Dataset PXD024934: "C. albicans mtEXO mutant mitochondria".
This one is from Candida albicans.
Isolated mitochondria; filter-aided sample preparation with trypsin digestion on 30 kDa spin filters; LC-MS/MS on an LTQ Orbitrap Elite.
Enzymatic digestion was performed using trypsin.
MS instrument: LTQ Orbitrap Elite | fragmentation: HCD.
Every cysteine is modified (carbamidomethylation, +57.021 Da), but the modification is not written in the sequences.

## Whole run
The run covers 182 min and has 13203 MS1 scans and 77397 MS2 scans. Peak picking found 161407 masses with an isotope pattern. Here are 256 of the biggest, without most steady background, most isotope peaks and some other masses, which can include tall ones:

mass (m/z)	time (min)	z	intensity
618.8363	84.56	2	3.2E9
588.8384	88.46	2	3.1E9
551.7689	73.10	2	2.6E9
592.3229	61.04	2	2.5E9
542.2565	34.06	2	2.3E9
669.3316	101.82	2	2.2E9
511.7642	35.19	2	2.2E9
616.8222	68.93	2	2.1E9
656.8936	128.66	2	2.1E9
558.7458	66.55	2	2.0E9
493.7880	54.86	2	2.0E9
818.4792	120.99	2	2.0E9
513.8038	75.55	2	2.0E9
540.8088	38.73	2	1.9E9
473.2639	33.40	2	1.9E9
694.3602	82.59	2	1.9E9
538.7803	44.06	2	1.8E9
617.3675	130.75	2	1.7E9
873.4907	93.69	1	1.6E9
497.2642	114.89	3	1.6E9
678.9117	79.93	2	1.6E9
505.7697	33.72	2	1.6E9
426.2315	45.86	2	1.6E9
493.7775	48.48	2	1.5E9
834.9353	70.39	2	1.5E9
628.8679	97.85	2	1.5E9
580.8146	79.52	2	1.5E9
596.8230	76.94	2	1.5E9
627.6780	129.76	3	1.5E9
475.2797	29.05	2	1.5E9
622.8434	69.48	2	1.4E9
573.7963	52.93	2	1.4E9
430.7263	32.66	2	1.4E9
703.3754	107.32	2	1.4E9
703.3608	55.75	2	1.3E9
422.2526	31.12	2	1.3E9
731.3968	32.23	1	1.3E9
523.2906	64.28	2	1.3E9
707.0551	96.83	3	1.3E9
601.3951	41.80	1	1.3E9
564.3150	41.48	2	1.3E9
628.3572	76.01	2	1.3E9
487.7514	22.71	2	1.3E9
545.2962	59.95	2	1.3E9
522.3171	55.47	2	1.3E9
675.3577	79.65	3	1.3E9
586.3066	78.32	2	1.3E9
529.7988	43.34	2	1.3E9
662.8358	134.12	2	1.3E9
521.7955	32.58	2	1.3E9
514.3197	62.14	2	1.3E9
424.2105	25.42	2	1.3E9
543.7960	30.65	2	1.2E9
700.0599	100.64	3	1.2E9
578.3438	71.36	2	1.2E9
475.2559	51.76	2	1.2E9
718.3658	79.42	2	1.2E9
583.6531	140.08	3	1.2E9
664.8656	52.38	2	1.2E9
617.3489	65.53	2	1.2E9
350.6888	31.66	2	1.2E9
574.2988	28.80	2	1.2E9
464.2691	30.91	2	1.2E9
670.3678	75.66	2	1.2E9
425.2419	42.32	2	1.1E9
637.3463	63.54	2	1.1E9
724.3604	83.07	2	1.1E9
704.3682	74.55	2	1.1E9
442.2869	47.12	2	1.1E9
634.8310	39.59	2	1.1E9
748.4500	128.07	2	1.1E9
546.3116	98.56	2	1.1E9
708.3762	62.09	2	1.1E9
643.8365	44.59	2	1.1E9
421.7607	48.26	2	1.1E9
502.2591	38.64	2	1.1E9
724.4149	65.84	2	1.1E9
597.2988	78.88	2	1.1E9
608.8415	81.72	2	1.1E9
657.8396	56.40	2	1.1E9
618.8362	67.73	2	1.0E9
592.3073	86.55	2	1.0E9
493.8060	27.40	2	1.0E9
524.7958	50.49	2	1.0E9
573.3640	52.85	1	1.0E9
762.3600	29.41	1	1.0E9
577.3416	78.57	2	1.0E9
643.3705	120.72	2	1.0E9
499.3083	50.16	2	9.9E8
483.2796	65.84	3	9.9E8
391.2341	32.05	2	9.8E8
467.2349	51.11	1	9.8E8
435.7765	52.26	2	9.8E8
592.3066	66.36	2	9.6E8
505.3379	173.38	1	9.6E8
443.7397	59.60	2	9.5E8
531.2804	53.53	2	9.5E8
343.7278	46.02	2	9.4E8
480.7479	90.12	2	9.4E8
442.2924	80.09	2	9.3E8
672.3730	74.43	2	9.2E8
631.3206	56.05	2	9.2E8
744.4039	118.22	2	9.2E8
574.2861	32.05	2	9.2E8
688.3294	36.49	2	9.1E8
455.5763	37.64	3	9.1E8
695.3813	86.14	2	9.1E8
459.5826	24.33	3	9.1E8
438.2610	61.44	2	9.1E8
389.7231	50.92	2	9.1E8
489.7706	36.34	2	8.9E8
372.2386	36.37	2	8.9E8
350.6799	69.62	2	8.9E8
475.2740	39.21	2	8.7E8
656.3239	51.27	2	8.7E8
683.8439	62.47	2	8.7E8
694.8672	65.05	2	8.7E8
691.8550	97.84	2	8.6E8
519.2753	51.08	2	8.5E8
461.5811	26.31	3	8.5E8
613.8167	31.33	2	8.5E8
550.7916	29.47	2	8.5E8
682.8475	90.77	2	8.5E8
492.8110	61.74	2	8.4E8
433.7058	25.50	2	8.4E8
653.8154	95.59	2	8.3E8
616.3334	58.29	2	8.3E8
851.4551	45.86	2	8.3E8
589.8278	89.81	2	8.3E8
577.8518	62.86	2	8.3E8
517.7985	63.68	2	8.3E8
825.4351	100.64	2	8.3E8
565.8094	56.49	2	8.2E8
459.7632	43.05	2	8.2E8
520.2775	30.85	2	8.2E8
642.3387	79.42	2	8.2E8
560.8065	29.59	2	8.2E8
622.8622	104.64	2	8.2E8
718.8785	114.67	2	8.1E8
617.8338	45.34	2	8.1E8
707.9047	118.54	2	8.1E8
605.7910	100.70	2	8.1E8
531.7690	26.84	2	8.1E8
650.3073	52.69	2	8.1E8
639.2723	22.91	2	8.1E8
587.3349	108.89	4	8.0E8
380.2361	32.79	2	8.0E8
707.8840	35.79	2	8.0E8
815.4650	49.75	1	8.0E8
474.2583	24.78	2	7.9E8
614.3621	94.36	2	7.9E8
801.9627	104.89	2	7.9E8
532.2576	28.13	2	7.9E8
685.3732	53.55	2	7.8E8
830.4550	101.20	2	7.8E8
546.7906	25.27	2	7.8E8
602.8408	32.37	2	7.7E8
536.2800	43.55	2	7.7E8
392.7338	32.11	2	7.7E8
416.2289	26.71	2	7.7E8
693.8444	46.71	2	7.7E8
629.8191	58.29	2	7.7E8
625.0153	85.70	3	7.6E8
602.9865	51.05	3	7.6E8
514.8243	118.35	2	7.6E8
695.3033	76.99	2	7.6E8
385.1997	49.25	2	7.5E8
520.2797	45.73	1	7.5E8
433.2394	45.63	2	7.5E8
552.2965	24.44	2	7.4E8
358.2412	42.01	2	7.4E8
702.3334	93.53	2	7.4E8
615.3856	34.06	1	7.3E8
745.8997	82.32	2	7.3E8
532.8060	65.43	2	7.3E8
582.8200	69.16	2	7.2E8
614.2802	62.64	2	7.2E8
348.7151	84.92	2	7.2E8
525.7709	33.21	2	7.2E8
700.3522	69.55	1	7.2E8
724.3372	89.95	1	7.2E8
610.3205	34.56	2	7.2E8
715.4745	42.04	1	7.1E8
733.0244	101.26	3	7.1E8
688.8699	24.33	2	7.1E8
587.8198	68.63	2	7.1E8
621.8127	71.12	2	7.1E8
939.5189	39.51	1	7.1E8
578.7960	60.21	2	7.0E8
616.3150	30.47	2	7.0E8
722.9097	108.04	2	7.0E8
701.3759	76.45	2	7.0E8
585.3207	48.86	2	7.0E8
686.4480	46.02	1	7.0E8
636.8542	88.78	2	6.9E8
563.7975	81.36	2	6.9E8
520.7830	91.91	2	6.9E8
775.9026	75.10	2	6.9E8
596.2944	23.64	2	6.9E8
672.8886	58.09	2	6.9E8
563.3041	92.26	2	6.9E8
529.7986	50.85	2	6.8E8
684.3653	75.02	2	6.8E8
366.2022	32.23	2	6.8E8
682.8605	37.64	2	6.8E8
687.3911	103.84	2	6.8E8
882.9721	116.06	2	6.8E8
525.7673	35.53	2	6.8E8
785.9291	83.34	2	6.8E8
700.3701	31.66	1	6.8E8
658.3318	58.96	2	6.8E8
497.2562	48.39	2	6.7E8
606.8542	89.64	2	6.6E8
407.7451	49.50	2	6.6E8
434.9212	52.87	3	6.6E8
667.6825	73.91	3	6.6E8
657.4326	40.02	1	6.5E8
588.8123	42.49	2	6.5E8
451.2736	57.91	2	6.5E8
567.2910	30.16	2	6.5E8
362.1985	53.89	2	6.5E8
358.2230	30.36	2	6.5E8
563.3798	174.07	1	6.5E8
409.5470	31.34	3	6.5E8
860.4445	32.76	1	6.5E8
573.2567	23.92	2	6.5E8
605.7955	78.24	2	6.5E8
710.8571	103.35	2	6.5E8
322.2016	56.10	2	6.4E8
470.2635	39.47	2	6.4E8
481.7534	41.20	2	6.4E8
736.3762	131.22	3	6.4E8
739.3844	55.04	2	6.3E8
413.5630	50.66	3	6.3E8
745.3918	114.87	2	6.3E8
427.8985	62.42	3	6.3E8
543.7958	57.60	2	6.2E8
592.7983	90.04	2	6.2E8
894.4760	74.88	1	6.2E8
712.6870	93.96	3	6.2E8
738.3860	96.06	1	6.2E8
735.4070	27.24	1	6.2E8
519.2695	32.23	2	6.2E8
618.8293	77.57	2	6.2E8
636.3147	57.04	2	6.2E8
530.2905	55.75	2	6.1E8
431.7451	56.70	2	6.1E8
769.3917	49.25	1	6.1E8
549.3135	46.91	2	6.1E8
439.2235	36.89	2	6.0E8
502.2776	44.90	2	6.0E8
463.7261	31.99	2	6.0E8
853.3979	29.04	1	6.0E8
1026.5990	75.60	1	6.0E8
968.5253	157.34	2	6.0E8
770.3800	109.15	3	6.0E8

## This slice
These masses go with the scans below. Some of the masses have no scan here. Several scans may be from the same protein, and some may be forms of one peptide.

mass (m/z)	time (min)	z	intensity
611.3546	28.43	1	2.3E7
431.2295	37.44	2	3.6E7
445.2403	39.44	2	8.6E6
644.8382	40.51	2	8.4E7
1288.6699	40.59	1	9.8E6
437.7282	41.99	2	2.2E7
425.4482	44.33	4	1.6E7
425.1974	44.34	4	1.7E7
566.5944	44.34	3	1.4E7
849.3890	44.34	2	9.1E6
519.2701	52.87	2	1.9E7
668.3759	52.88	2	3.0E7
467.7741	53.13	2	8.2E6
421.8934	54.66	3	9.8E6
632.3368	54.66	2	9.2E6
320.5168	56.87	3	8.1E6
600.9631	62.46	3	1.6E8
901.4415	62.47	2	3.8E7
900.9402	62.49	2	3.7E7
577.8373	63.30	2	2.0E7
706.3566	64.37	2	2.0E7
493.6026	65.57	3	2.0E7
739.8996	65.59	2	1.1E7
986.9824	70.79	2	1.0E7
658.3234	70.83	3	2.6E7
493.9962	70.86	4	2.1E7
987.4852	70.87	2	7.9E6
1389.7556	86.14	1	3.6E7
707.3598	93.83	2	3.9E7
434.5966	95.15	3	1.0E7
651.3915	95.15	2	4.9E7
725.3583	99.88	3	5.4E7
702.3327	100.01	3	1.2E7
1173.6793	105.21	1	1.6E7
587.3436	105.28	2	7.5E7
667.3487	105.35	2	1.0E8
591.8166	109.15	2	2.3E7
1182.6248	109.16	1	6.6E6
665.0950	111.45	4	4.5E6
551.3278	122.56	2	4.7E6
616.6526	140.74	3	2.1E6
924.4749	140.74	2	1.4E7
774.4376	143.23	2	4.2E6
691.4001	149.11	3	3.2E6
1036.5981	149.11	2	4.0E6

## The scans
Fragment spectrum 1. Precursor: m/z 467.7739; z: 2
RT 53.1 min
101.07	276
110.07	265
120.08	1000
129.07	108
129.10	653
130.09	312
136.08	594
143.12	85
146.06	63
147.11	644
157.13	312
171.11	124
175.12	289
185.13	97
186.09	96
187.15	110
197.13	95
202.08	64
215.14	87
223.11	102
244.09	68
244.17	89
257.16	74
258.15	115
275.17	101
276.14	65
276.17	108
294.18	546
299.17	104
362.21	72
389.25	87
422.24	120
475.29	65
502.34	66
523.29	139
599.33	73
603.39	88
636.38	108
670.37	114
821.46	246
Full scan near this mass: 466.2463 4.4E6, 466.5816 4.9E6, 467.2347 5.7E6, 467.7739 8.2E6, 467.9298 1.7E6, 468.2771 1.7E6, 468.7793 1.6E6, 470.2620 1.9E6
Hits:
- IGQLTFQK (prob. 99%)
Interpreted peaks: [(101.07, "Imm-Q"), (120.08, "Imm-F"), (129.10, "y1-H2O"), (130.09, "y1-NH3"), (143.12, "a2"), (147.11, "y1"), (171.11, "b2"), (257.16, "y2-H2O"), (258.15, "y2-NH3"), (275.17, "y2"), (299.17, "b3"), (422.24, "y3"), (523.29, "y4"), (636.38, "y5"), (821.46, "y7")]

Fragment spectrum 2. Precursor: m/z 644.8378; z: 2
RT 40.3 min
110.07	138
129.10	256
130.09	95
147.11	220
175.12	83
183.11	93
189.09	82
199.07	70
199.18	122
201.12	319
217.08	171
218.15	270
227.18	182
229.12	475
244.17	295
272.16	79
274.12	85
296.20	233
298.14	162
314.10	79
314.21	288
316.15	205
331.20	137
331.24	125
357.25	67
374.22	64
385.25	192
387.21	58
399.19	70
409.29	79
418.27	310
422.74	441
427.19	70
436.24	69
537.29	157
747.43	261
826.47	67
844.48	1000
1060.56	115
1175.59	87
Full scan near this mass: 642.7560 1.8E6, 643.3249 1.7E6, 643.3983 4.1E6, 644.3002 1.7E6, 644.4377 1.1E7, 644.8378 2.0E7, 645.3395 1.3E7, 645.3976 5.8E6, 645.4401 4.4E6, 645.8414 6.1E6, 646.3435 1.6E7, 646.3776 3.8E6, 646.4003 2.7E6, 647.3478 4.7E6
Hits:
- IDSEPPITTTSK (prob. 99%)
Interpreted peaks: [(129.10, "y1-H2O"), (130.09, "y1-NH3"), (147.11, "y1"), (189.09, "int(TS)"), (199.07, "int(SE-H2O)"), (201.12, "a2"), (217.08, "int(SE)"), (229.12, "b2"), (298.14, "b3-H2O"), (316.15, "b3"), (374.22, "y7++"), (422.74, "y8++"), (427.19, "b4-H2O"), (436.24, "y4"), (537.29, "y5"), (747.43, "y7"), (826.47, "y8-H2O"), (844.48, "y8"), (1060.56, "y10"), (1175.59, "y11")]

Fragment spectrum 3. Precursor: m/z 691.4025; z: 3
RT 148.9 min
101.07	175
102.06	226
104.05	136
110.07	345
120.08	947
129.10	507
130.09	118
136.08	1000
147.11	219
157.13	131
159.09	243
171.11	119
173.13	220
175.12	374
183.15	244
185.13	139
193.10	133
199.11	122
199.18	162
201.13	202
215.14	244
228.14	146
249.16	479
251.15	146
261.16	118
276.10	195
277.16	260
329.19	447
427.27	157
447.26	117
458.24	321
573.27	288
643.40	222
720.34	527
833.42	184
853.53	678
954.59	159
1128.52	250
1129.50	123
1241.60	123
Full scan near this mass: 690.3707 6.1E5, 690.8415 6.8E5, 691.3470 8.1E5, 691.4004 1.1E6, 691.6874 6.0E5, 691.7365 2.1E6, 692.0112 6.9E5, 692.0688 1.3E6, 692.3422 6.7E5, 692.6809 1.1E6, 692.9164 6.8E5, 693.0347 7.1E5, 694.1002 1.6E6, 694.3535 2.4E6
Hits:
- YIVALGESTAITPILQNLR (prob. 90%)
Interpreted peaks: [(101.07, "Imm-Q"), (102.06, "Imm-E"), (136.08, "Imm-Y"), (175.12, "y1"), (249.16, "a2"), (277.16, "b2"), (427.27, "y7++"), (447.26, "b4"), (643.40, "y5"), (853.53, "y7"), (954.59, "y8")]

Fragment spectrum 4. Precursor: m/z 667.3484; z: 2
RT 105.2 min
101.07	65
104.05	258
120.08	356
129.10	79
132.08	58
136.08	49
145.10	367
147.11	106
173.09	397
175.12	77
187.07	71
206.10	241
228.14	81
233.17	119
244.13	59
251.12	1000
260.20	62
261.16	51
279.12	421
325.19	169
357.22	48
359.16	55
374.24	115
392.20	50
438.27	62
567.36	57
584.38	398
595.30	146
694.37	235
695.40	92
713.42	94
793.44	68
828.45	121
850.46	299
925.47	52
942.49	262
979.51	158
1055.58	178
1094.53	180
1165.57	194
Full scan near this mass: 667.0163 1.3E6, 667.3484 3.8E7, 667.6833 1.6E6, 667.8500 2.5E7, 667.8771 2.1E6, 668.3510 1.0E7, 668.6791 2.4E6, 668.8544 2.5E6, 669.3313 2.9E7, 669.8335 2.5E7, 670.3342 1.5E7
Hits:
- MFLNDEPLNLK (prob. 99%)
Interpreted peaks: [(104.05, "Imm-M"), (120.08, "Imm-F"), (129.10, "y1-H2O"), (147.11, "y1"), (228.14, "int(LN)"), (233.17, "int(FL-CO)"), (251.12, "a2"), (260.20, "y2"), (261.16, "int(FL)"), (279.12, "b2"), (325.19, "int(PLN)"), (357.22, "y6++"), (374.24, "y3"), (392.20, "b3"), (438.27, "int(PLNL)"), (567.36, "y5-NH3"), (584.38, "y5"), (713.42, "y6"), (828.45, "y7"), (925.47, "y8-NH3"), (942.49, "y8"), (1055.58, "y9")]

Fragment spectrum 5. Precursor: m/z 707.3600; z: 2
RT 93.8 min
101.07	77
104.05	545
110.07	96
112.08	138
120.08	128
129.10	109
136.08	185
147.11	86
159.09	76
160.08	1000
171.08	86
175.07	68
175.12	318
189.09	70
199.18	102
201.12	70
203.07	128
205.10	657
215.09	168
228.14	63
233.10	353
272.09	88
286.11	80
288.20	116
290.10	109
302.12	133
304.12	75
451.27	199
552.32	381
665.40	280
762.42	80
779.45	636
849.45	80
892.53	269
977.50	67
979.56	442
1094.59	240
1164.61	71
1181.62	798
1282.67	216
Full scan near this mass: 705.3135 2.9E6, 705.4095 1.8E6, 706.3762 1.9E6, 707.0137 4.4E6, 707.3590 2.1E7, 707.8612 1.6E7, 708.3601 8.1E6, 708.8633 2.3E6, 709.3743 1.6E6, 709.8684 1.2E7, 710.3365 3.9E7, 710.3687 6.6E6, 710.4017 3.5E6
Hits:
- MTSDSLNLTYLR (prob. 99%)
Interpreted peaks: [(104.05, "Imm-M"), (136.08, "Imm-Y"), (171.08, "int(TS-H2O)"), (175.07, "int(SD-CO)"), (175.12, "y1"), (189.09, "int(TS)"), (201.12, "int(SL)"), (203.07, "int(SD)"), (205.10, "a2"), (215.09, "b2-H2O"), (228.14, "int(LN)"), (233.10, "b2"), (272.09, "int(SDS-H2O)"), (286.11, "int(TSD-H2O)"), (288.20, "y2"), (290.10, "int(SDS)"), (302.12, "b3-H2O"), (304.12, "int(TSD)"), (451.27, "y3"), (552.32, "y4"), (665.40, "y5"), (762.42, "y6-NH3"), (779.45, "y6"), (892.53, "y7"), (979.56, "y8"), (1094.59, "y9"), (1181.62, "y10"), (1282.67, "y11")]

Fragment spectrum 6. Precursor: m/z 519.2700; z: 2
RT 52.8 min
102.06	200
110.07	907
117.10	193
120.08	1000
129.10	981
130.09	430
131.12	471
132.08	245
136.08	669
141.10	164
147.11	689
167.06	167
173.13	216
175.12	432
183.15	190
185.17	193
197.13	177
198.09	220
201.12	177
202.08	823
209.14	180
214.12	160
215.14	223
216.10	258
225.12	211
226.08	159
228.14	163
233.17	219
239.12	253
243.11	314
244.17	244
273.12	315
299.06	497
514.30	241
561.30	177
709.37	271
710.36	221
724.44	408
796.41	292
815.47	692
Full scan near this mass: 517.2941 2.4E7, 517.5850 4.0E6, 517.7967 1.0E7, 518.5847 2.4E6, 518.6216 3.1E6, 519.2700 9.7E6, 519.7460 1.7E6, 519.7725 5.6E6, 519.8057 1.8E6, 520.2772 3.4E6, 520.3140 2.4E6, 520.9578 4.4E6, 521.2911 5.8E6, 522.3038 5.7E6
Hits: no peptide assigned

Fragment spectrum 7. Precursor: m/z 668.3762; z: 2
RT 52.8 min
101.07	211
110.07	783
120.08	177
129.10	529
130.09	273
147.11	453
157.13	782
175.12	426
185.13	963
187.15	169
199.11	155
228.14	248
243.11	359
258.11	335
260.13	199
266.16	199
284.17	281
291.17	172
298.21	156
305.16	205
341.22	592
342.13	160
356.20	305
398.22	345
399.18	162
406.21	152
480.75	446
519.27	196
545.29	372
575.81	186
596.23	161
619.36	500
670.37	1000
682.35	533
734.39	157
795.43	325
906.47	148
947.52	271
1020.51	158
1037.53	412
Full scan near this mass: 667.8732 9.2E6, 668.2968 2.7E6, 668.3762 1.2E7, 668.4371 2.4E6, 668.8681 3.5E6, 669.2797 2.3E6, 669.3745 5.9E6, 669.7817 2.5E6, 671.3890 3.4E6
Hits:
- LAINQLHFNHK picked at isotope +1 (prob. 99%)
Interpreted peaks: [(101.07, "Imm-Q"), (110.07, "Imm-H"), (120.08, "Imm-F"), (129.10, "y1-H2O"), (130.09, "y1-NH3"), (147.11, "y1"), (157.13, "a2"), (185.13, "b2"), (228.14, "int(IN)"), (243.11, "int(NQ)"), (266.16, "y2-H2O"), (284.17, "y2"), (298.21, "b3"), (356.20, "int(INQ)"), (398.22, "y3"), (399.18, "int(HFN)"), (519.27, "y8++"), (545.29, "y4"), (575.81, "y9++"), (682.35, "y5"), (795.43, "y6"), (906.47, "y7-NH3"), (1020.51, "y8-NH3"), (1037.53, "y8")]

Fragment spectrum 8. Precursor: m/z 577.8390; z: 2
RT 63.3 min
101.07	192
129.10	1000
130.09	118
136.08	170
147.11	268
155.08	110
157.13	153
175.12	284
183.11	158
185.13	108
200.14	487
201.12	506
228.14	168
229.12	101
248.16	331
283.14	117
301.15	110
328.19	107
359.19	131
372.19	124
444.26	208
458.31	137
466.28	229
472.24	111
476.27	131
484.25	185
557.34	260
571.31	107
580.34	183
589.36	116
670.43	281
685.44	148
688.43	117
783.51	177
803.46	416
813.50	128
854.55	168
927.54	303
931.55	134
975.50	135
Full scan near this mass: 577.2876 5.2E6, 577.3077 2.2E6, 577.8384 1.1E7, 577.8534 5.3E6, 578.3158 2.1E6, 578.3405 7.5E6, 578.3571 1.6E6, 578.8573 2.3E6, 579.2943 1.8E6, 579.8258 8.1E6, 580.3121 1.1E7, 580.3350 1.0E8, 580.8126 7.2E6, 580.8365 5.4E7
Hits:
- NLNQNLAVIR (prob. 99%)
Interpreted peaks: [(101.07, "Imm-Q"), (175.12, "y1"), (200.14, "a2"), (228.14, "b2"), (458.31, "y4"), (685.44, "y6"), (813.50, "y7"), (927.54, "y8")]
Likely interfering peptide: ATQALILAPTR, 2+, precursor 577.85. Ions: b3 301.15, b4 372.19, y4 444.26, y5 557.34, y6 670.43, y7 783.51, y8 854.55

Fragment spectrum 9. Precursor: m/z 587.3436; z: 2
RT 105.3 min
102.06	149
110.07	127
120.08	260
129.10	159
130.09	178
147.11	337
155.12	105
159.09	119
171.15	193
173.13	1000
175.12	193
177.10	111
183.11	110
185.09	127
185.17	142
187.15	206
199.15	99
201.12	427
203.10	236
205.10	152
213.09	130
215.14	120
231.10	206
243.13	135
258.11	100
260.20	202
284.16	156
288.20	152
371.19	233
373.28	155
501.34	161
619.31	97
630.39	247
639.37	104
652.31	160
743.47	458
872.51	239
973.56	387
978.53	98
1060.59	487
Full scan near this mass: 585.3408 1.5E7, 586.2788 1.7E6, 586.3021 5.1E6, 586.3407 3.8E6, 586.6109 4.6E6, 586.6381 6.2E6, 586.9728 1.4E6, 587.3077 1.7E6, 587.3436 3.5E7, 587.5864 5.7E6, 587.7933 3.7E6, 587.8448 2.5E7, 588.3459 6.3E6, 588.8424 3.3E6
Hits:
- ISTELEQLLK (prob. 99%)
Interpreted peaks: [(102.06, "Imm-E"), (129.10, "y1-H2O"), (130.09, "y1-NH3"), (147.11, "y1"), (173.13, "a2"), (183.11, "b2-H2O"), (201.12, "b2"), (203.10, "int(TE-CO)"), (213.09, "int(TE-H2O)"), (215.14, "int(EL-CO)"), (231.10, "int(TE)"), (243.13, "int(EL)"), (258.11, "int(EQ)"), (260.20, "y2"), (284.16, "b3-H2O"), (371.19, "int(LEQ)"), (373.28, "y3"), (501.34, "y4"), (630.39, "y5"), (743.47, "y6"), (872.51, "y7"), (973.56, "y8"), (1060.59, "y9")]

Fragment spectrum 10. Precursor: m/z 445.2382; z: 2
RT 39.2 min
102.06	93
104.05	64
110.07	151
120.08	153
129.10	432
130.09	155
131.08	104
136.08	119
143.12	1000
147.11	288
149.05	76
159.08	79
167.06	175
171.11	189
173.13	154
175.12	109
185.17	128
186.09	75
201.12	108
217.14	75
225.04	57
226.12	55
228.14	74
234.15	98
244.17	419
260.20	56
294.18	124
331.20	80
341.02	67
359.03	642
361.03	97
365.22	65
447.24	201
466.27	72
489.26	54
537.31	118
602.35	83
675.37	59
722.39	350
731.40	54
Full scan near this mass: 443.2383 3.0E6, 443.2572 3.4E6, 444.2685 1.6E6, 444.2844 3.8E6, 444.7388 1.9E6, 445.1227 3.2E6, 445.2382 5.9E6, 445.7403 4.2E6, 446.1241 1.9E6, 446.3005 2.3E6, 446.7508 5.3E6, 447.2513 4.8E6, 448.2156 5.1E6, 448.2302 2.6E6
Hits:
- ASELDNLK (prob. 90%)
Interpreted peaks: [(102.06, "Imm-E"), (129.10, "y1-H2O"), (130.09, "y1-NH3"), (131.08, "a2"), (147.11, "y1"), (159.08, "b2"), (260.20, "y2"), (489.26, "y4"), (602.35, "y5"), (731.40, "y6")]

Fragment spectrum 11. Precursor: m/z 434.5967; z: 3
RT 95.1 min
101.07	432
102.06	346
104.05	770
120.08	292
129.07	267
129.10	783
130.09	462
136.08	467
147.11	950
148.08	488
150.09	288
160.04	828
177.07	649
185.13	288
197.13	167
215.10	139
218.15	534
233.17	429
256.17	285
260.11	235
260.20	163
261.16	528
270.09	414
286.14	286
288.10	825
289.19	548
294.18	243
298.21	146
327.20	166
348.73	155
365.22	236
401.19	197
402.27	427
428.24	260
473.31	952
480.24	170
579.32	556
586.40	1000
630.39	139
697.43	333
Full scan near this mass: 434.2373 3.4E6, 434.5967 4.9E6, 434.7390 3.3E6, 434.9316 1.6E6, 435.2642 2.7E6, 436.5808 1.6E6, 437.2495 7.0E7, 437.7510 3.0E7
Against scan 9, the neutral mass is about 128.10 Da heavier. Recurring here: that scan's y1, y2 and y5.
Hits:
- KISTELEQLLK (prob. 90%)
Interpreted peaks: [(101.07, "Imm-Q"), (102.06, "Imm-E"), (129.10, "y1-H2O"), (130.09, "y1-NH3"), (147.11, "y1"), (260.20, "y2"), (428.24, "y7-NH3++"), (630.39, "y5")]

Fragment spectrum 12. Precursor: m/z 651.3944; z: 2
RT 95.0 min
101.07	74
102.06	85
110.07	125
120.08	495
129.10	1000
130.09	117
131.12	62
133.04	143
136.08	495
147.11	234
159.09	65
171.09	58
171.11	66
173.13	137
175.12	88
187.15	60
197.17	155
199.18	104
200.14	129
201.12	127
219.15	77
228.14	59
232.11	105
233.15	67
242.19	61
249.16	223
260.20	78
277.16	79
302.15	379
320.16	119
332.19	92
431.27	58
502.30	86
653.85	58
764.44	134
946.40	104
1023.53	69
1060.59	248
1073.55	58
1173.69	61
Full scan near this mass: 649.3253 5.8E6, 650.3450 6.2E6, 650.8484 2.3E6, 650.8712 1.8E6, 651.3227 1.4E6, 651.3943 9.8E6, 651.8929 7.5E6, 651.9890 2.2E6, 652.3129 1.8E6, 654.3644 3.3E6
Compared with scan 9, this peptide measures about 128.10 Da heavier. Shared peaks include scan 9's y1, y2 and y9.
Hits:
- KISTELEQLLK (prob. 90%)
Interpreted peaks: [(101.07, "Imm-Q"), (102.06, "Imm-E"), (129.10, "y1-H2O"), (130.09, "y1-NH3"), (147.11, "y1"), (242.19, "b2"), (260.20, "y2"), (1060.59, "y9"), (1173.69, "y10")]

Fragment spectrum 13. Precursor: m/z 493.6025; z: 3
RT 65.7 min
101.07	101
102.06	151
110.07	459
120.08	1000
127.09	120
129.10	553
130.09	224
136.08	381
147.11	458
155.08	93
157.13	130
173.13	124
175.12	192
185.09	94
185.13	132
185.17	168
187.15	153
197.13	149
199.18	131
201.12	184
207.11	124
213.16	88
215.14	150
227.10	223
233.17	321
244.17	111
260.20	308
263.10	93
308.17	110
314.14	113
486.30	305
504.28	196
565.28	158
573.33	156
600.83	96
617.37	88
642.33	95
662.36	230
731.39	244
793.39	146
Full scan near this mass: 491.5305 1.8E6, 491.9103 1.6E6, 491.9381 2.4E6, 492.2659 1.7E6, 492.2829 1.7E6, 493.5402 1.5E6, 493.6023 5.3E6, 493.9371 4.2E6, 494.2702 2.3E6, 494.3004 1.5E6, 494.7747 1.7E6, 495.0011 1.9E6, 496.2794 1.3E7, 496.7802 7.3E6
Hits:
- LGHQELDLSPEIK (prob. 99%)
Interpreted peaks: [(101.07, "Imm-Q"), (102.06, "Imm-E"), (110.07, "Imm-H"), (129.10, "y1-H2O"), (130.09, "y1-NH3"), (147.11, "y1"), (260.20, "y2"), (308.17, "b3"), (314.14, "int(SPE)"), (486.30, "y4"), (565.28, "b5"), (573.33, "y5"), (793.39, "b7")]

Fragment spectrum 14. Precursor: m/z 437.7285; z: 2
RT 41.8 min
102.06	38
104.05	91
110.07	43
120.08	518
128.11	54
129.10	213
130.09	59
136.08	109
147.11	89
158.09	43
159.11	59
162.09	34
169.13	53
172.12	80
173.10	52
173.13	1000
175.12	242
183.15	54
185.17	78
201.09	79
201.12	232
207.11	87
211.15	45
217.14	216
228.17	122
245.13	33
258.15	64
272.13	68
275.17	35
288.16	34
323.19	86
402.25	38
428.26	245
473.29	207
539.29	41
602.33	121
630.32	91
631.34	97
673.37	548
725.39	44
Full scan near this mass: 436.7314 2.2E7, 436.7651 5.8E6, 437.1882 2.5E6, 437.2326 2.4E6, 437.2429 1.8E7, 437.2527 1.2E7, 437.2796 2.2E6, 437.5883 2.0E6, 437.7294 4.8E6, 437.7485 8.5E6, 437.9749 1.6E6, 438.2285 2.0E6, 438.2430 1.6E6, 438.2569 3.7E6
Hits:
- MLSDPVGR (prob. 90%)
Interpreted peaks: [(104.05, "Imm-M"), (158.09, "y1-NH3"), (175.12, "y1"), (217.14, "a2"), (245.13, "b2"), (428.26, "y4"), (630.32, "y6"), (725.39, "y7-H2O")]

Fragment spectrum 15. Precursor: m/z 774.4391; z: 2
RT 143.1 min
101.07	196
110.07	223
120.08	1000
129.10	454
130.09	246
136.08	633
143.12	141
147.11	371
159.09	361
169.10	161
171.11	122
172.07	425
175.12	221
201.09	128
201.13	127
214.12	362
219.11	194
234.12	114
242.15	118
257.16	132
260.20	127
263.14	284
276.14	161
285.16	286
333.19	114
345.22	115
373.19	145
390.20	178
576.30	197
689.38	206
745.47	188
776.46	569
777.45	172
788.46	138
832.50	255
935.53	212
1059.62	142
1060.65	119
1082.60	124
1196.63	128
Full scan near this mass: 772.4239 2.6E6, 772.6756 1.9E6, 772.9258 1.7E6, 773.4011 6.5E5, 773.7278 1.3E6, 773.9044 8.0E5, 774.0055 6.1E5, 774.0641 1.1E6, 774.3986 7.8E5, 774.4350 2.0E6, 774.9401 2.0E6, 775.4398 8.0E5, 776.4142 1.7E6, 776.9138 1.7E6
Hits:
- VNFQNISPFQLLK (prob. 99%)
Interpreted peaks: [(101.07, "Imm-Q"), (120.08, "Imm-F"), (129.10, "y1-H2O"), (130.09, "y1-NH3"), (147.11, "y1"), (214.12, "b2"), (260.20, "y2"), (333.19, "a3"), (373.19, "int(PFQ)"), (745.47, "y6"), (832.50, "y7"), (1059.62, "y9")]

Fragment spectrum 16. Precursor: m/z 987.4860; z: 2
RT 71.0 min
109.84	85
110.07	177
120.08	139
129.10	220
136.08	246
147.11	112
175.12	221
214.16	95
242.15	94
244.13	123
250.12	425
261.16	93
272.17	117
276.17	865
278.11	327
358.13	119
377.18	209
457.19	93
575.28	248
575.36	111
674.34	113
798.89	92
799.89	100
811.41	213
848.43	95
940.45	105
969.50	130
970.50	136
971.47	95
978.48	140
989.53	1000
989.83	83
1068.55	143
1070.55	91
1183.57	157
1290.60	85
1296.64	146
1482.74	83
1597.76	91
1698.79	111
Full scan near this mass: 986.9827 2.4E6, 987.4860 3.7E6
Hits:
- NYVNWLDKEHVSPDTR picked at isotope +1 (prob. 99%)
Interpreted peaks: [(110.07, "Imm-H"), (136.08, "Imm-Y"), (175.12, "y1"), (244.13, "int(DK)"), (250.12, "a2"), (276.17, "y2"), (278.11, "b2"), (377.18, "b3"), (575.28, "y5"), (674.34, "y6"), (798.89, "y13++"), (811.41, "y7"), (848.43, "y14++"), (940.45, "y8"), (1068.55, "y9"), (1183.57, "y10"), (1482.74, "y12")]

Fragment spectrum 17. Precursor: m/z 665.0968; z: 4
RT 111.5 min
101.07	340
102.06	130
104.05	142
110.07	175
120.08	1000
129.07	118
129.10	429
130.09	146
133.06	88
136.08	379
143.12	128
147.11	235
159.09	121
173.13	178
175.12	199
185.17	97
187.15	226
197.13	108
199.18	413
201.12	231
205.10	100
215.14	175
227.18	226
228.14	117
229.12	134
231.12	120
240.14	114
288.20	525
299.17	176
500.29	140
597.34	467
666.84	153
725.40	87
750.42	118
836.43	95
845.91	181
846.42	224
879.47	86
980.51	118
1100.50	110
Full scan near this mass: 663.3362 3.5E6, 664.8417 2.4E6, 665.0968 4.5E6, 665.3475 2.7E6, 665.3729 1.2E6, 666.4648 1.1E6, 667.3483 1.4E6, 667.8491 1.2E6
Hits:
- ILEKDVDEFRQEMGIQQPPDLR picked at isotope +1 (prob. 90%)
Interpreted peaks: [(101.07, "Imm-Q"), (102.06, "Imm-E"), (104.05, "Imm-M"), (120.08, "Imm-F"), (175.12, "y1"), (199.18, "a2"), (201.12, "int(DL-CO)"), (227.18, "b2"), (229.12, "int(DL)"), (288.20, "y2"), (299.17, "y5++"), (500.29, "y4"), (597.34, "y5"), (725.40, "y6"), (836.43, "y7-NH3"), (845.91, "b14++"), (846.42, "b14++ 13C")]

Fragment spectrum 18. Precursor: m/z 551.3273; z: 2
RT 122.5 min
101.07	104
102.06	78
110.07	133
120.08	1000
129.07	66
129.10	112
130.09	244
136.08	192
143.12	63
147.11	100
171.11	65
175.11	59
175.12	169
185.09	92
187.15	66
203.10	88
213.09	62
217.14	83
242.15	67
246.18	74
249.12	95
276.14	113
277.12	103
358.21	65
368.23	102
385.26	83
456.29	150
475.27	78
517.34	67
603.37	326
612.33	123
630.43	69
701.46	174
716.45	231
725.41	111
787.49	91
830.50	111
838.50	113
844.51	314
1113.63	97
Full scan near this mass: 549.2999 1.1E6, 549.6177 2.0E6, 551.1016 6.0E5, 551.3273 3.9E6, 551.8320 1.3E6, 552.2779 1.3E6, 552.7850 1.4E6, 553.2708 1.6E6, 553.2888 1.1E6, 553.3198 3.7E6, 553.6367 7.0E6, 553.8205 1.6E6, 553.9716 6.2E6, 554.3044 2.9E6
Hits:
- SGLGALFAPLR (prob. 99%)
Interpreted peaks: [(101.07, "int(GA-CO)"), (120.08, "Imm-F"), (129.07, "int(GA)"), (143.12, "int(GL-CO)"), (171.11, "int(GL)"), (175.12, "y1"), (242.15, "int(LGA)"), (368.23, "y3-NH3"), (385.26, "y3"), (456.29, "y4"), (603.37, "y5"), (716.45, "y6"), (787.49, "y7"), (844.51, "y8")]

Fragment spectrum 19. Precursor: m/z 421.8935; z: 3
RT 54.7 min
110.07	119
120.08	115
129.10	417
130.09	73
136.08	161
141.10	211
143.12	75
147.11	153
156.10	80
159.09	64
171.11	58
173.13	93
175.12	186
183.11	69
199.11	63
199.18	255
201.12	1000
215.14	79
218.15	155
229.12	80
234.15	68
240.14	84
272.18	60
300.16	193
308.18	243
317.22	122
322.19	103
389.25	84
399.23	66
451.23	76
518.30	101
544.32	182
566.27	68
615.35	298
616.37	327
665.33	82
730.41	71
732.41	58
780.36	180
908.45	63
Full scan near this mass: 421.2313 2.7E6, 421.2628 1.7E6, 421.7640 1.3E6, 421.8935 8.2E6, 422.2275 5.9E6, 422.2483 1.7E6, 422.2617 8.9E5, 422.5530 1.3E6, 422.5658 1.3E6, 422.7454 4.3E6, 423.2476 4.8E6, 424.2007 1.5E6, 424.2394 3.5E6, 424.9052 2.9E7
Hits:
- ILEKDVDEFR (prob. 99%)
Interpreted peaks: [(120.08, "Imm-F"), (175.12, "y1"), (199.18, "a2"), (234.15, "b4-NH3++"), (322.19, "y2"), (665.33, "y5"), (780.36, "y6"), (908.45, "y7")]

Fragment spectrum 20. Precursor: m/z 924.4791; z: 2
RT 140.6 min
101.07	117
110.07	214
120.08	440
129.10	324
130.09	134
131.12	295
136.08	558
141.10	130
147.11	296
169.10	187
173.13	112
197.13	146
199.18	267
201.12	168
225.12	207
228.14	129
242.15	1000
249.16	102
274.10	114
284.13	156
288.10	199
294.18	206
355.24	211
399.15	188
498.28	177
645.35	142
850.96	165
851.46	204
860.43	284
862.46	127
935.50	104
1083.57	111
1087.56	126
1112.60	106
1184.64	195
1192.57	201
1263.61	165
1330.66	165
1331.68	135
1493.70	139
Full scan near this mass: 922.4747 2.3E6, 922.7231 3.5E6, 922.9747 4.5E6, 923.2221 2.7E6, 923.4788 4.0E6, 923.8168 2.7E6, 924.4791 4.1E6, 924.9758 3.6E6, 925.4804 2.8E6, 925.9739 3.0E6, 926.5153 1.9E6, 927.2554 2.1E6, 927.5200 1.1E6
Hits:
- LQLYNENISQFGFFK (prob. 99%)
Interpreted peaks: [(101.07, "Imm-Q"), (120.08, "Imm-F"), (129.10, "y1-H2O"), (130.09, "y1-NH3"), (136.08, "Imm-Y"), (147.11, "y1"), (173.13, "int(IS-CO)"), (201.12, "int(IS)"), (225.12, "b2-NH3"), (228.14, "int(NI)"), (242.15, "b2"), (294.18, "y2"), (355.24, "b3"), (498.28, "y4"), (645.35, "y5"), (860.43, "y7"), (1087.56, "y9"), (1330.66, "y11"), (1493.70, "y12")]

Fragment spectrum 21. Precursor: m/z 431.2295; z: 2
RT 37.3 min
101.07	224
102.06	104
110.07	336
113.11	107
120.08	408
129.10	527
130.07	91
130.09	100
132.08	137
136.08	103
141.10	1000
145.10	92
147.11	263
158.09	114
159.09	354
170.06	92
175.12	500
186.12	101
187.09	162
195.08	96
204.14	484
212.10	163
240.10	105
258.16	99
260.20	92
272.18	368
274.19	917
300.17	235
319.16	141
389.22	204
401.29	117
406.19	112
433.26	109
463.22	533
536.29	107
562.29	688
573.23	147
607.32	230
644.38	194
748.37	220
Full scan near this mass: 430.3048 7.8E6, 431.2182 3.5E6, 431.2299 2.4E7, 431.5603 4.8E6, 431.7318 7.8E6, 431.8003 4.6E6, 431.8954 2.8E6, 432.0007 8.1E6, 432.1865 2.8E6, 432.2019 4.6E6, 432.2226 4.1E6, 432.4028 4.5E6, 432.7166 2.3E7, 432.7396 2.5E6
Hits:
- IWVGSDGK (prob. 99%)
Interpreted peaks: [(129.10, "y1-H2O"), (130.09, "y1-NH3"), (147.11, "y1"), (159.09, "Imm-W"), (186.12, "y2-H2O"), (204.14, "y2"), (272.18, "a2"), (300.17, "b2"), (319.16, "y3"), (406.19, "y4"), (463.22, "y5"), (562.29, "y6"), (748.37, "y7")]

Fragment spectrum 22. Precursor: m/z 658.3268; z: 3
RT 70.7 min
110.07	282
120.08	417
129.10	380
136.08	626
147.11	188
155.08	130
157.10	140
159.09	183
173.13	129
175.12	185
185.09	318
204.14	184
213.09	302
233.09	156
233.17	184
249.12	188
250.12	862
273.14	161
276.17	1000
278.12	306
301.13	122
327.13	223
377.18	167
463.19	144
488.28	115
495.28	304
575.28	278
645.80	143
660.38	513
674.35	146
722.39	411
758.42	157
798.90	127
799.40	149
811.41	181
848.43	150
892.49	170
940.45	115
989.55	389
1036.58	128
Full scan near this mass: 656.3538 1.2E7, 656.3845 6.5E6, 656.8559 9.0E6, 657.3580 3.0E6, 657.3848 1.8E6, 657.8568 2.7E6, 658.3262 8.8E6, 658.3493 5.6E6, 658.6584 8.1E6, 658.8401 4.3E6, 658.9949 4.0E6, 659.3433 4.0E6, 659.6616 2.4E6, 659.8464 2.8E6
Hits:
- NYVNWLDKEHVSPDTR (prob. 99%)
Interpreted peaks: [(110.07, "Imm-H"), (136.08, "Imm-Y"), (157.10, "int(SP-CO)"), (159.09, "Imm-W"), (175.12, "y1"), (185.09, "int(SP)"), (213.09, "int(PD)"), (250.12, "a2"), (273.14, "int(NW-CO)"), (276.17, "y2"), (278.12, "b2"), (301.13, "int(NW)"), (377.18, "b3"), (575.28, "y5"), (674.35, "y6"), (798.90, "y13++"), (799.40, "y13++ 13C"), (811.41, "y7"), (848.43, "y14++"), (940.45, "y8")]

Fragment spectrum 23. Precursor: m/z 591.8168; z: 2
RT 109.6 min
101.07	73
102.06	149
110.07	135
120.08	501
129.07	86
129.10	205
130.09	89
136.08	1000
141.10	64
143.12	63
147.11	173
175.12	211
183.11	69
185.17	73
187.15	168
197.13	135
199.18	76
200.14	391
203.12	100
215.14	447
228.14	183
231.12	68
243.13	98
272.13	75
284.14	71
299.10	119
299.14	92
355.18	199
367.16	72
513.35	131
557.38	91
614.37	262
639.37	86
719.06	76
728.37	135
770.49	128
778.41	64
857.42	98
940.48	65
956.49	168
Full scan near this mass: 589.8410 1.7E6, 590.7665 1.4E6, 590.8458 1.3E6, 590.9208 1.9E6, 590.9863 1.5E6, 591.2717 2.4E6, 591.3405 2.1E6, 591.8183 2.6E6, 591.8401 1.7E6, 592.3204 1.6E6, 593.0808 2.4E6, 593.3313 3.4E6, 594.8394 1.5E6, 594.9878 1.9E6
Hits:
- EIYYPWAIK (prob. 90%)
Interpreted peaks: [(102.06, "a1"), (129.10, "y1-H2O"), (130.09, "y1-NH3"), (136.08, "Imm-Y"), (147.11, "y1"), (215.14, "a2"), (243.13, "b2"), (355.18, "int(PWA)"), (614.37, "y5"), (940.48, "y7")]

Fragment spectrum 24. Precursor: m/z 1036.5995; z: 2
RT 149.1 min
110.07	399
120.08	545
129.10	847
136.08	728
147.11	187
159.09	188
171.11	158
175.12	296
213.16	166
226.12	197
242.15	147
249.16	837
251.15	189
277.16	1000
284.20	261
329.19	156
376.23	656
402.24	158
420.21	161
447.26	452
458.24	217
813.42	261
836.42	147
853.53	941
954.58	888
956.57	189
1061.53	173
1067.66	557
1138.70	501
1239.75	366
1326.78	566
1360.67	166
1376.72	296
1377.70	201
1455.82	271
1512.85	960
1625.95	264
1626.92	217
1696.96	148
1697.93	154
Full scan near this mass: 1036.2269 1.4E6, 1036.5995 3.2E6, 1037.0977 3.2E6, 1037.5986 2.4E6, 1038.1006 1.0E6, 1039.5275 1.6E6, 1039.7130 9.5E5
Same neutral mass as scan 3, in a different charge state and at about the same time. Recurring here: that scan's b2, b4, y1, y7 and y8.
Hits:
- YIVALGESTAITPILQNLR (prob. 99%)
Interpreted peaks: [(136.08, "Imm-Y"), (171.11, "int(VA)"), (175.12, "y1"), (213.16, "int(IV)"), (242.15, "int(LQ)"), (249.16, "a2"), (277.16, "b2"), (284.20, "int(IVA)"), (376.23, "b3"), (402.24, "y3"), (447.26, "b4"), (853.53, "y7"), (954.58, "y8"), (1067.66, "y9"), (1138.70, "y10"), (1239.75, "y11"), (1326.78, "y12"), (1455.82, "y13"), (1512.85, "y14"), (1625.95, "y15"), (1696.96, "y16")]

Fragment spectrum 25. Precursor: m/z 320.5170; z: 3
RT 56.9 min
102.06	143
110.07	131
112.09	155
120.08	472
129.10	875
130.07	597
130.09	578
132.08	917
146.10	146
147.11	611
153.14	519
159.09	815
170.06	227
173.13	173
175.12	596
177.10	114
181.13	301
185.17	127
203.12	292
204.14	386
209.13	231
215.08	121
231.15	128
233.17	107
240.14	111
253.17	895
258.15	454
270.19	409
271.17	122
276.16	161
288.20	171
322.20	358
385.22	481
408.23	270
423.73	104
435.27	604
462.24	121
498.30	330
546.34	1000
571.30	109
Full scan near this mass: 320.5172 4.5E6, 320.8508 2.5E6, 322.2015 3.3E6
Hits:
- LRLDWEK (prob. 99%)
Interpreted peaks: [(102.06, "Imm-E"), (112.09, "Imm-R-NH3"), (129.10, "y1-H2O"), (130.09, "y1-NH3"), (147.11, "y1"), (159.09, "Imm-W"), (253.17, "b2-NH3"), (258.15, "y2-H2O"), (270.19, "b2"), (276.16, "y2"), (385.22, "int(RLD)"), (423.73, "y6++"), (462.24, "y3"), (498.30, "b4"), (571.30, "int(RLDW)")]

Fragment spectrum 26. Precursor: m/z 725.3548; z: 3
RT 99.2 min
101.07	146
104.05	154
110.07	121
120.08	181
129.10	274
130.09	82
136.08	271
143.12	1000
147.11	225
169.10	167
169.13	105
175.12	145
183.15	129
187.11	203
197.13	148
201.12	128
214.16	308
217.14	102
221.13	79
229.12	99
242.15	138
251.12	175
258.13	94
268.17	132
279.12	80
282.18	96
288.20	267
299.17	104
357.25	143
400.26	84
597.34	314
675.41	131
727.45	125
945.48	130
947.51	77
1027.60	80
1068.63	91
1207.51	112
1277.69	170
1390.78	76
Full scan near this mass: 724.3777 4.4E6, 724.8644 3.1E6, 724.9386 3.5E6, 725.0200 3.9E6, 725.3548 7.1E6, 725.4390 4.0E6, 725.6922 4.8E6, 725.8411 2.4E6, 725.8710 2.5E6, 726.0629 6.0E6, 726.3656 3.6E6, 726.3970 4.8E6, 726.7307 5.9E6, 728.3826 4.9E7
Hits:
- DVDEFRQEMGIQQPPDLR picked at isotope +1 (prob. 60%)
Interpreted peaks: [(101.07, "Imm-Q"), (104.05, "Imm-M"), (120.08, "Imm-F"), (175.12, "y1"), (187.11, "a2"), (288.20, "y2"), (299.17, "y5++"), (597.34, "y5"), (1207.51, "b10")]

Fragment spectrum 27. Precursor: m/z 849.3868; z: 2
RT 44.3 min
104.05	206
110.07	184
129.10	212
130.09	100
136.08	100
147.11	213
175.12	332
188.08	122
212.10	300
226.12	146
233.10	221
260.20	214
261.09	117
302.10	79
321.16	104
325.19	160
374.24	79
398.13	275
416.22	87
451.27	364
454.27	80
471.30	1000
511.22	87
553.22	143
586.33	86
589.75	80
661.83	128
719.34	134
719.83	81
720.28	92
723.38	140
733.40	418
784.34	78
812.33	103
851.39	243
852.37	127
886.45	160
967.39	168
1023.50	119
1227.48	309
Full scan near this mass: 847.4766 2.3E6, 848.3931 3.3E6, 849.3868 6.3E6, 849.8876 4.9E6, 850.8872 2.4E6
Hits:
- MEN[Deamidated]GELHYHDPNLK (prob. 98%)
Interpreted peaks: [(104.05, "Imm-M"), (110.07, "Imm-H"), (129.10, "y1-H2O"), (130.09, "y1-NH3"), (136.08, "Imm-Y"), (147.11, "y1"), (212.10, "int(PN)"), (233.10, "a2"), (260.20, "y2"), (261.09, "b2"), (302.10, "int(EN[Deamidated]G)"), (325.19, "int(PNL)"), (374.24, "y3"), (454.27, "y4-NH3"), (471.30, "y4"), (553.22, "int(HYHD)"), (586.33, "y5"), (661.83, "y11++"), (719.34, "y12++"), (723.38, "y6"), (784.34, "a7"), (812.33, "b7"), (886.45, "y7"), (1023.50, "y8"), (1227.48, "b10")]

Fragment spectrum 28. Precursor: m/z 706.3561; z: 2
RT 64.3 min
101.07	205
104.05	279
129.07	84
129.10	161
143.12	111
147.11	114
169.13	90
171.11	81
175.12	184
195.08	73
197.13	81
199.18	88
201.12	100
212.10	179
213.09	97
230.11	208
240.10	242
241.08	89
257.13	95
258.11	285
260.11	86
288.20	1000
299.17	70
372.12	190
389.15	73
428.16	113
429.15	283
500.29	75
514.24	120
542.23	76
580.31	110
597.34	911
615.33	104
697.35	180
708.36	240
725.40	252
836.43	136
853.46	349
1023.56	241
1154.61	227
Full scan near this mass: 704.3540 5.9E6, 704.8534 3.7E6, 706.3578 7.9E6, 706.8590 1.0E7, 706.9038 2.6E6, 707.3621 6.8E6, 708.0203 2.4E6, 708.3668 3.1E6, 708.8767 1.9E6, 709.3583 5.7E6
Hits:
- QEMGIQQPPDLR (prob. 99%)
Interpreted peaks: [(101.07, "a1"), (104.05, "Imm-M"), (143.12, "int(GI-CO)"), (171.11, "int(GI)"), (175.12, "y1"), (213.09, "int(PD)"), (230.11, "a2"), (240.10, "b2-H2O"), (241.08, "b2-NH3"), (257.13, "int(QQ)"), (258.11, "b2"), (288.20, "y2"), (299.17, "int(GIQ)"), (372.12, "b3-NH3"), (389.15, "b3"), (428.16, "b4-H2O"), (429.15, "b4-NH3"), (500.29, "y4"), (542.23, "b5-NH3"), (580.31, "y5-NH3"), (597.34, "y5"), (697.35, "precursor-H2O++"), (725.40, "y6"), (836.43, "y7-NH3"), (853.46, "y7"), (1023.56, "y9"), (1154.61, "y10")]

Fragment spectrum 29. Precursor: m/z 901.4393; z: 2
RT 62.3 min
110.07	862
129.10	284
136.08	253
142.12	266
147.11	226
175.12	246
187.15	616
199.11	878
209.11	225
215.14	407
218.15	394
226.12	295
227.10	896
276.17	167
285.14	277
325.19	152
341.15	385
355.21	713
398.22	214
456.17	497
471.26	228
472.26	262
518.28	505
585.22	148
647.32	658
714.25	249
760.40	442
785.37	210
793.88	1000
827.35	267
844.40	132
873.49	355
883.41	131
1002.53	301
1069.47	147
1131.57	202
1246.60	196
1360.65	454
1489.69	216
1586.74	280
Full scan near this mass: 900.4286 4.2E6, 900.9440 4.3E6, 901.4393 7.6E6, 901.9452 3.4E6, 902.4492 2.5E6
Hits:
- ITPENDEELIEYHAK picked at isotope +1 (prob. 99%)
Interpreted peaks: [(110.07, "Imm-H"), (129.10, "y1-H2O"), (136.08, "Imm-Y"), (147.11, "y1"), (187.15, "a2"), (199.11, "int(TP)"), (209.11, "int(HA)"), (215.14, "b2"), (218.15, "y2"), (227.10, "int(PE)"), (341.15, "int(PEN)"), (355.21, "y3"), (456.17, "int(PEND)"), (518.28, "y4"), (585.22, "int(PENDE)"), (647.32, "y5"), (760.40, "y6"), (785.37, "y13-NH3++"), (793.88, "y13++"), (844.40, "y14++"), (873.49, "y7"), (1002.53, "y8"), (1131.57, "y9"), (1246.60, "y10"), (1360.65, "y11"), (1489.69, "y12"), (1586.74, "y13")]

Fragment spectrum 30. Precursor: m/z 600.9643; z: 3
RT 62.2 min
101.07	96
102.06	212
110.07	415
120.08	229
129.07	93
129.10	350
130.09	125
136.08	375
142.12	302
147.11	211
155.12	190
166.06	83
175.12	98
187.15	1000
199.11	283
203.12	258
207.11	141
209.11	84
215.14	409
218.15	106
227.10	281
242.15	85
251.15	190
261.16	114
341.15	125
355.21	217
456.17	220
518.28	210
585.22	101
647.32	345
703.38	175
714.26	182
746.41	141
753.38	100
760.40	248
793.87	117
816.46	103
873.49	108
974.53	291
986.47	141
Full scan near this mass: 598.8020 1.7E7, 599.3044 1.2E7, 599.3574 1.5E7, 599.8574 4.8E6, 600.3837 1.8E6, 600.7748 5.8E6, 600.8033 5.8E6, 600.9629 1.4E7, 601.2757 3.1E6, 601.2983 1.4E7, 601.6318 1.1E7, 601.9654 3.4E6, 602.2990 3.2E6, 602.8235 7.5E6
Hits:
- ITPENDEELIEYHAK (prob. 99%)
Interpreted peaks: [(102.06, "Imm-E"), (110.07, "Imm-H"), (129.10, "y1-H2O"), (130.09, "y1-NH3"), (136.08, "Imm-Y"), (147.11, "y1"), (187.15, "a2"), (199.11, "int(TP)"), (215.14, "b2"), (218.15, "y2"), (227.10, "int(PE)"), (341.15, "int(PEN)"), (355.21, "y3"), (456.17, "int(PEND)"), (518.28, "y4"), (585.22, "int(PENDE)"), (647.32, "y5"), (714.26, "int(PENDEE)"), (760.40, "y6"), (793.87, "y13++"), (873.49, "y7")]

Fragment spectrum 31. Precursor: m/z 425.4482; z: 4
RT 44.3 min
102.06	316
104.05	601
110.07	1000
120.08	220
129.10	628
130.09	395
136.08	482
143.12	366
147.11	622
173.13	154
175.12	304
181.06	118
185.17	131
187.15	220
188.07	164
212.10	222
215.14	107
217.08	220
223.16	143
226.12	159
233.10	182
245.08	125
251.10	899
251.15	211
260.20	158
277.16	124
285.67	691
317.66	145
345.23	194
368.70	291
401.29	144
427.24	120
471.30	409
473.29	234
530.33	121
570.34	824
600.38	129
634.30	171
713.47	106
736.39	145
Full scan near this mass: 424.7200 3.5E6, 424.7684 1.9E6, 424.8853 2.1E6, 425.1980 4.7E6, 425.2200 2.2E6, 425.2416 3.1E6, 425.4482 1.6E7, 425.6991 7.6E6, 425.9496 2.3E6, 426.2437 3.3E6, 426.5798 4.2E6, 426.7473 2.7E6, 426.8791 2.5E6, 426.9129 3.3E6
Hits:
- MEN[Deamidated]GELHYHDPNLK picked at isotope +1 (prob. 50%)
Interpreted peaks: [(102.06, "Imm-E"), (104.05, "Imm-M"), (110.07, "Imm-H"), (129.10, "y1-H2O"), (130.09, "y1-NH3"), (136.08, "Imm-Y"), (147.11, "y1"), (233.10, "a2"), (260.20, "y2"), (471.30, "y4")]

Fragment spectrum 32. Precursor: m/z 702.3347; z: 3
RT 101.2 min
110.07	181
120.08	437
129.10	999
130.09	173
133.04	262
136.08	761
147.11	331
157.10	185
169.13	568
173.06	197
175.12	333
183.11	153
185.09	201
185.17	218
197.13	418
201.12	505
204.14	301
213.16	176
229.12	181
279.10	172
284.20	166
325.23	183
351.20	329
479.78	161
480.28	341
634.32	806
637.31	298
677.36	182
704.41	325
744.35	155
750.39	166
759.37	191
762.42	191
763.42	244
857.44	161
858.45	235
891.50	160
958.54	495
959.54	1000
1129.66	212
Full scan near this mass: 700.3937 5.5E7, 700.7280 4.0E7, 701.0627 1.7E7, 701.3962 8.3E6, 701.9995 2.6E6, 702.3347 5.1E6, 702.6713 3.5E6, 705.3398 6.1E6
Hits: no reliable match

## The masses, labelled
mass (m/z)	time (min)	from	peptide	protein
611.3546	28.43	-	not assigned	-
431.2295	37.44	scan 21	IWVGSDGK	Mitochondrial 54S ribosomal protein YmL22 (A0A1D8PLT6)
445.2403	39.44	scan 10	ASELDNLK	FOL1
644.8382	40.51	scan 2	IDSEPPITTTSK	Mitochondrial 54S ribosomal protein YmL22 (A0A1D8PLT6)
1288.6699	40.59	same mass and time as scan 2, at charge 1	IDSEPPITTTSK	Mitochondrial 54S ribosomal protein YmL22 (A0A1D8PLT6)
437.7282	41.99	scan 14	MLSDPVGR	COQ4
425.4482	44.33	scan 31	MEN[Deamidated]GELHYHDPNLK picked at isotope +1 (uncertain)	COQ4, if the peptide is right
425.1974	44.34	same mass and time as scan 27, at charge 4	MEN[Deamidated]GELHYHDPNLK	COQ4
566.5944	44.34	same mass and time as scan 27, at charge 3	MEN[Deamidated]GELHYHDPNLK	COQ4
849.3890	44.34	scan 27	MEN[Deamidated]GELHYHDPNLK	COQ4
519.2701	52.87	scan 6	not assigned	-
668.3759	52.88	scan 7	LAINQLHFNHK picked at isotope +1	Mitochondrial 54S ribosomal protein YmL22 (A0A1D8PLT6)
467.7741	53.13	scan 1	IGQLTFQK	FOL1
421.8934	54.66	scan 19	ILEKDVDEFR	COQ4
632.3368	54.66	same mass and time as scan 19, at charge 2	ILEKDVDEFR	COQ4
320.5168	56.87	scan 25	LRLDWEK	Mitochondrial 54S ribosomal protein YmL22 (A0A1D8PLT6)
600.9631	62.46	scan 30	ITPENDEELIEYHAK	Mitochondrial 54S ribosomal protein YmL22 (A0A1D8PLT6)
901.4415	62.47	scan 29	ITPENDEELIEYHAK picked at isotope +1	Mitochondrial 54S ribosomal protein YmL22 (A0A1D8PLT6)
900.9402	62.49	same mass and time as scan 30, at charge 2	ITPENDEELIEYHAK	Mitochondrial 54S ribosomal protein YmL22 (A0A1D8PLT6)
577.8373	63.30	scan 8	NLNQNLAVIR	FOL1
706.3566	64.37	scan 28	QEMGIQQPPDLR	COQ4
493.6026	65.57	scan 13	LGHQELDLSPEIK	FOL1
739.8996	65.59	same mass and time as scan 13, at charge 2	LGHQELDLSPEIK	FOL1
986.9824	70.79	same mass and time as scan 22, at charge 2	NYVNWLDKEHVSPDTR	COQ4
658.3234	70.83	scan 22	NYVNWLDKEHVSPDTR	COQ4
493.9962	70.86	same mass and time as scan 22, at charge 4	NYVNWLDKEHVSPDTR	COQ4
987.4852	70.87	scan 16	NYVNWLDKEHVSPDTR picked at isotope +1	COQ4
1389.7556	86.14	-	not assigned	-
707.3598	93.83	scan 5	MTSDSLNLTYLR	COQ4
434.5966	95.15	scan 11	KISTELEQLLK	Mitochondrial 54S ribosomal protein YmL22 (A0A1D8PLT6)
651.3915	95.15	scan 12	KISTELEQLLK	Mitochondrial 54S ribosomal protein YmL22 (A0A1D8PLT6)
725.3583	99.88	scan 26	DVDEFRQEMGIQQPPDLR picked at isotope +1 (uncertain)	COQ4, if the peptide is right
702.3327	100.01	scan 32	not assigned	-
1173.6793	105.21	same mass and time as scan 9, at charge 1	ISTELEQLLK	Mitochondrial 54S ribosomal protein YmL22 (A0A1D8PLT6)
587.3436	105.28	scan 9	ISTELEQLLK	Mitochondrial 54S ribosomal protein YmL22 (A0A1D8PLT6)
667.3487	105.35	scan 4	MFLNDEPLNLK	Mitochondrial 54S ribosomal protein YmL22 (A0A1D8PLT6)
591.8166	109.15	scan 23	EIYYPWAIK	COQ4
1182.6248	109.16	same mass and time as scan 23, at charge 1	EIYYPWAIK	COQ4
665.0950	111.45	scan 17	ILEKDVDEFRQEMGIQQPPDLR picked at isotope +1	COQ4
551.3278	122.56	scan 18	SGLGALFAPLR	COQ4
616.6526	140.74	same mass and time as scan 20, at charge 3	LQLYNENISQFGFFK	Mitochondrial 54S ribosomal protein YmL22 (A0A1D8PLT6)
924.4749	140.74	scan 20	LQLYNENISQFGFFK	Mitochondrial 54S ribosomal protein YmL22 (A0A1D8PLT6)
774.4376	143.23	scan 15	VNFQNISPFQLLK	FOL1
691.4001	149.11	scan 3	YIVALGESTAITPILQNLR	COQ4
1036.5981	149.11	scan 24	YIVALGESTAITPILQNLR	COQ4

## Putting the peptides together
- Scans 1, 8, 10, 13 and 15: 5 peptides of Folic acid synthesis protein fol1 (FOL1, A0A1D8PN03). These scans cover residues 44-51, 200-207, 334-346, 633-645 and 683-692 of its 788 residues.
- Scans 2, 4, 7, 9, 11, 12, 20, 21, 25, 29 and 30: 9 peptides of Mitochondrial 54S ribosomal protein YmL22 (CAALFM_C403410WA, A0A1D8PLT6). These scans cover residues 45-56, 72-86, 104-118, 174-195, 216-223, 257-263 and 274-284 of its 291 residues.
- Scans 3, 5, 14, 16, 17, 18, 19, 22, 23, 24, 27 and 28: 10 peptides of Ubiquinone biosynthesis protein COQ4, mitochondrial (COQ4, Q5AI44). These scans cover residues 47-60, 110-128, 131-138, 147-158, 168-183, 237-247, 258-266 and 282-303 of its 323 residues. Scans 26 and 31 may belong here too.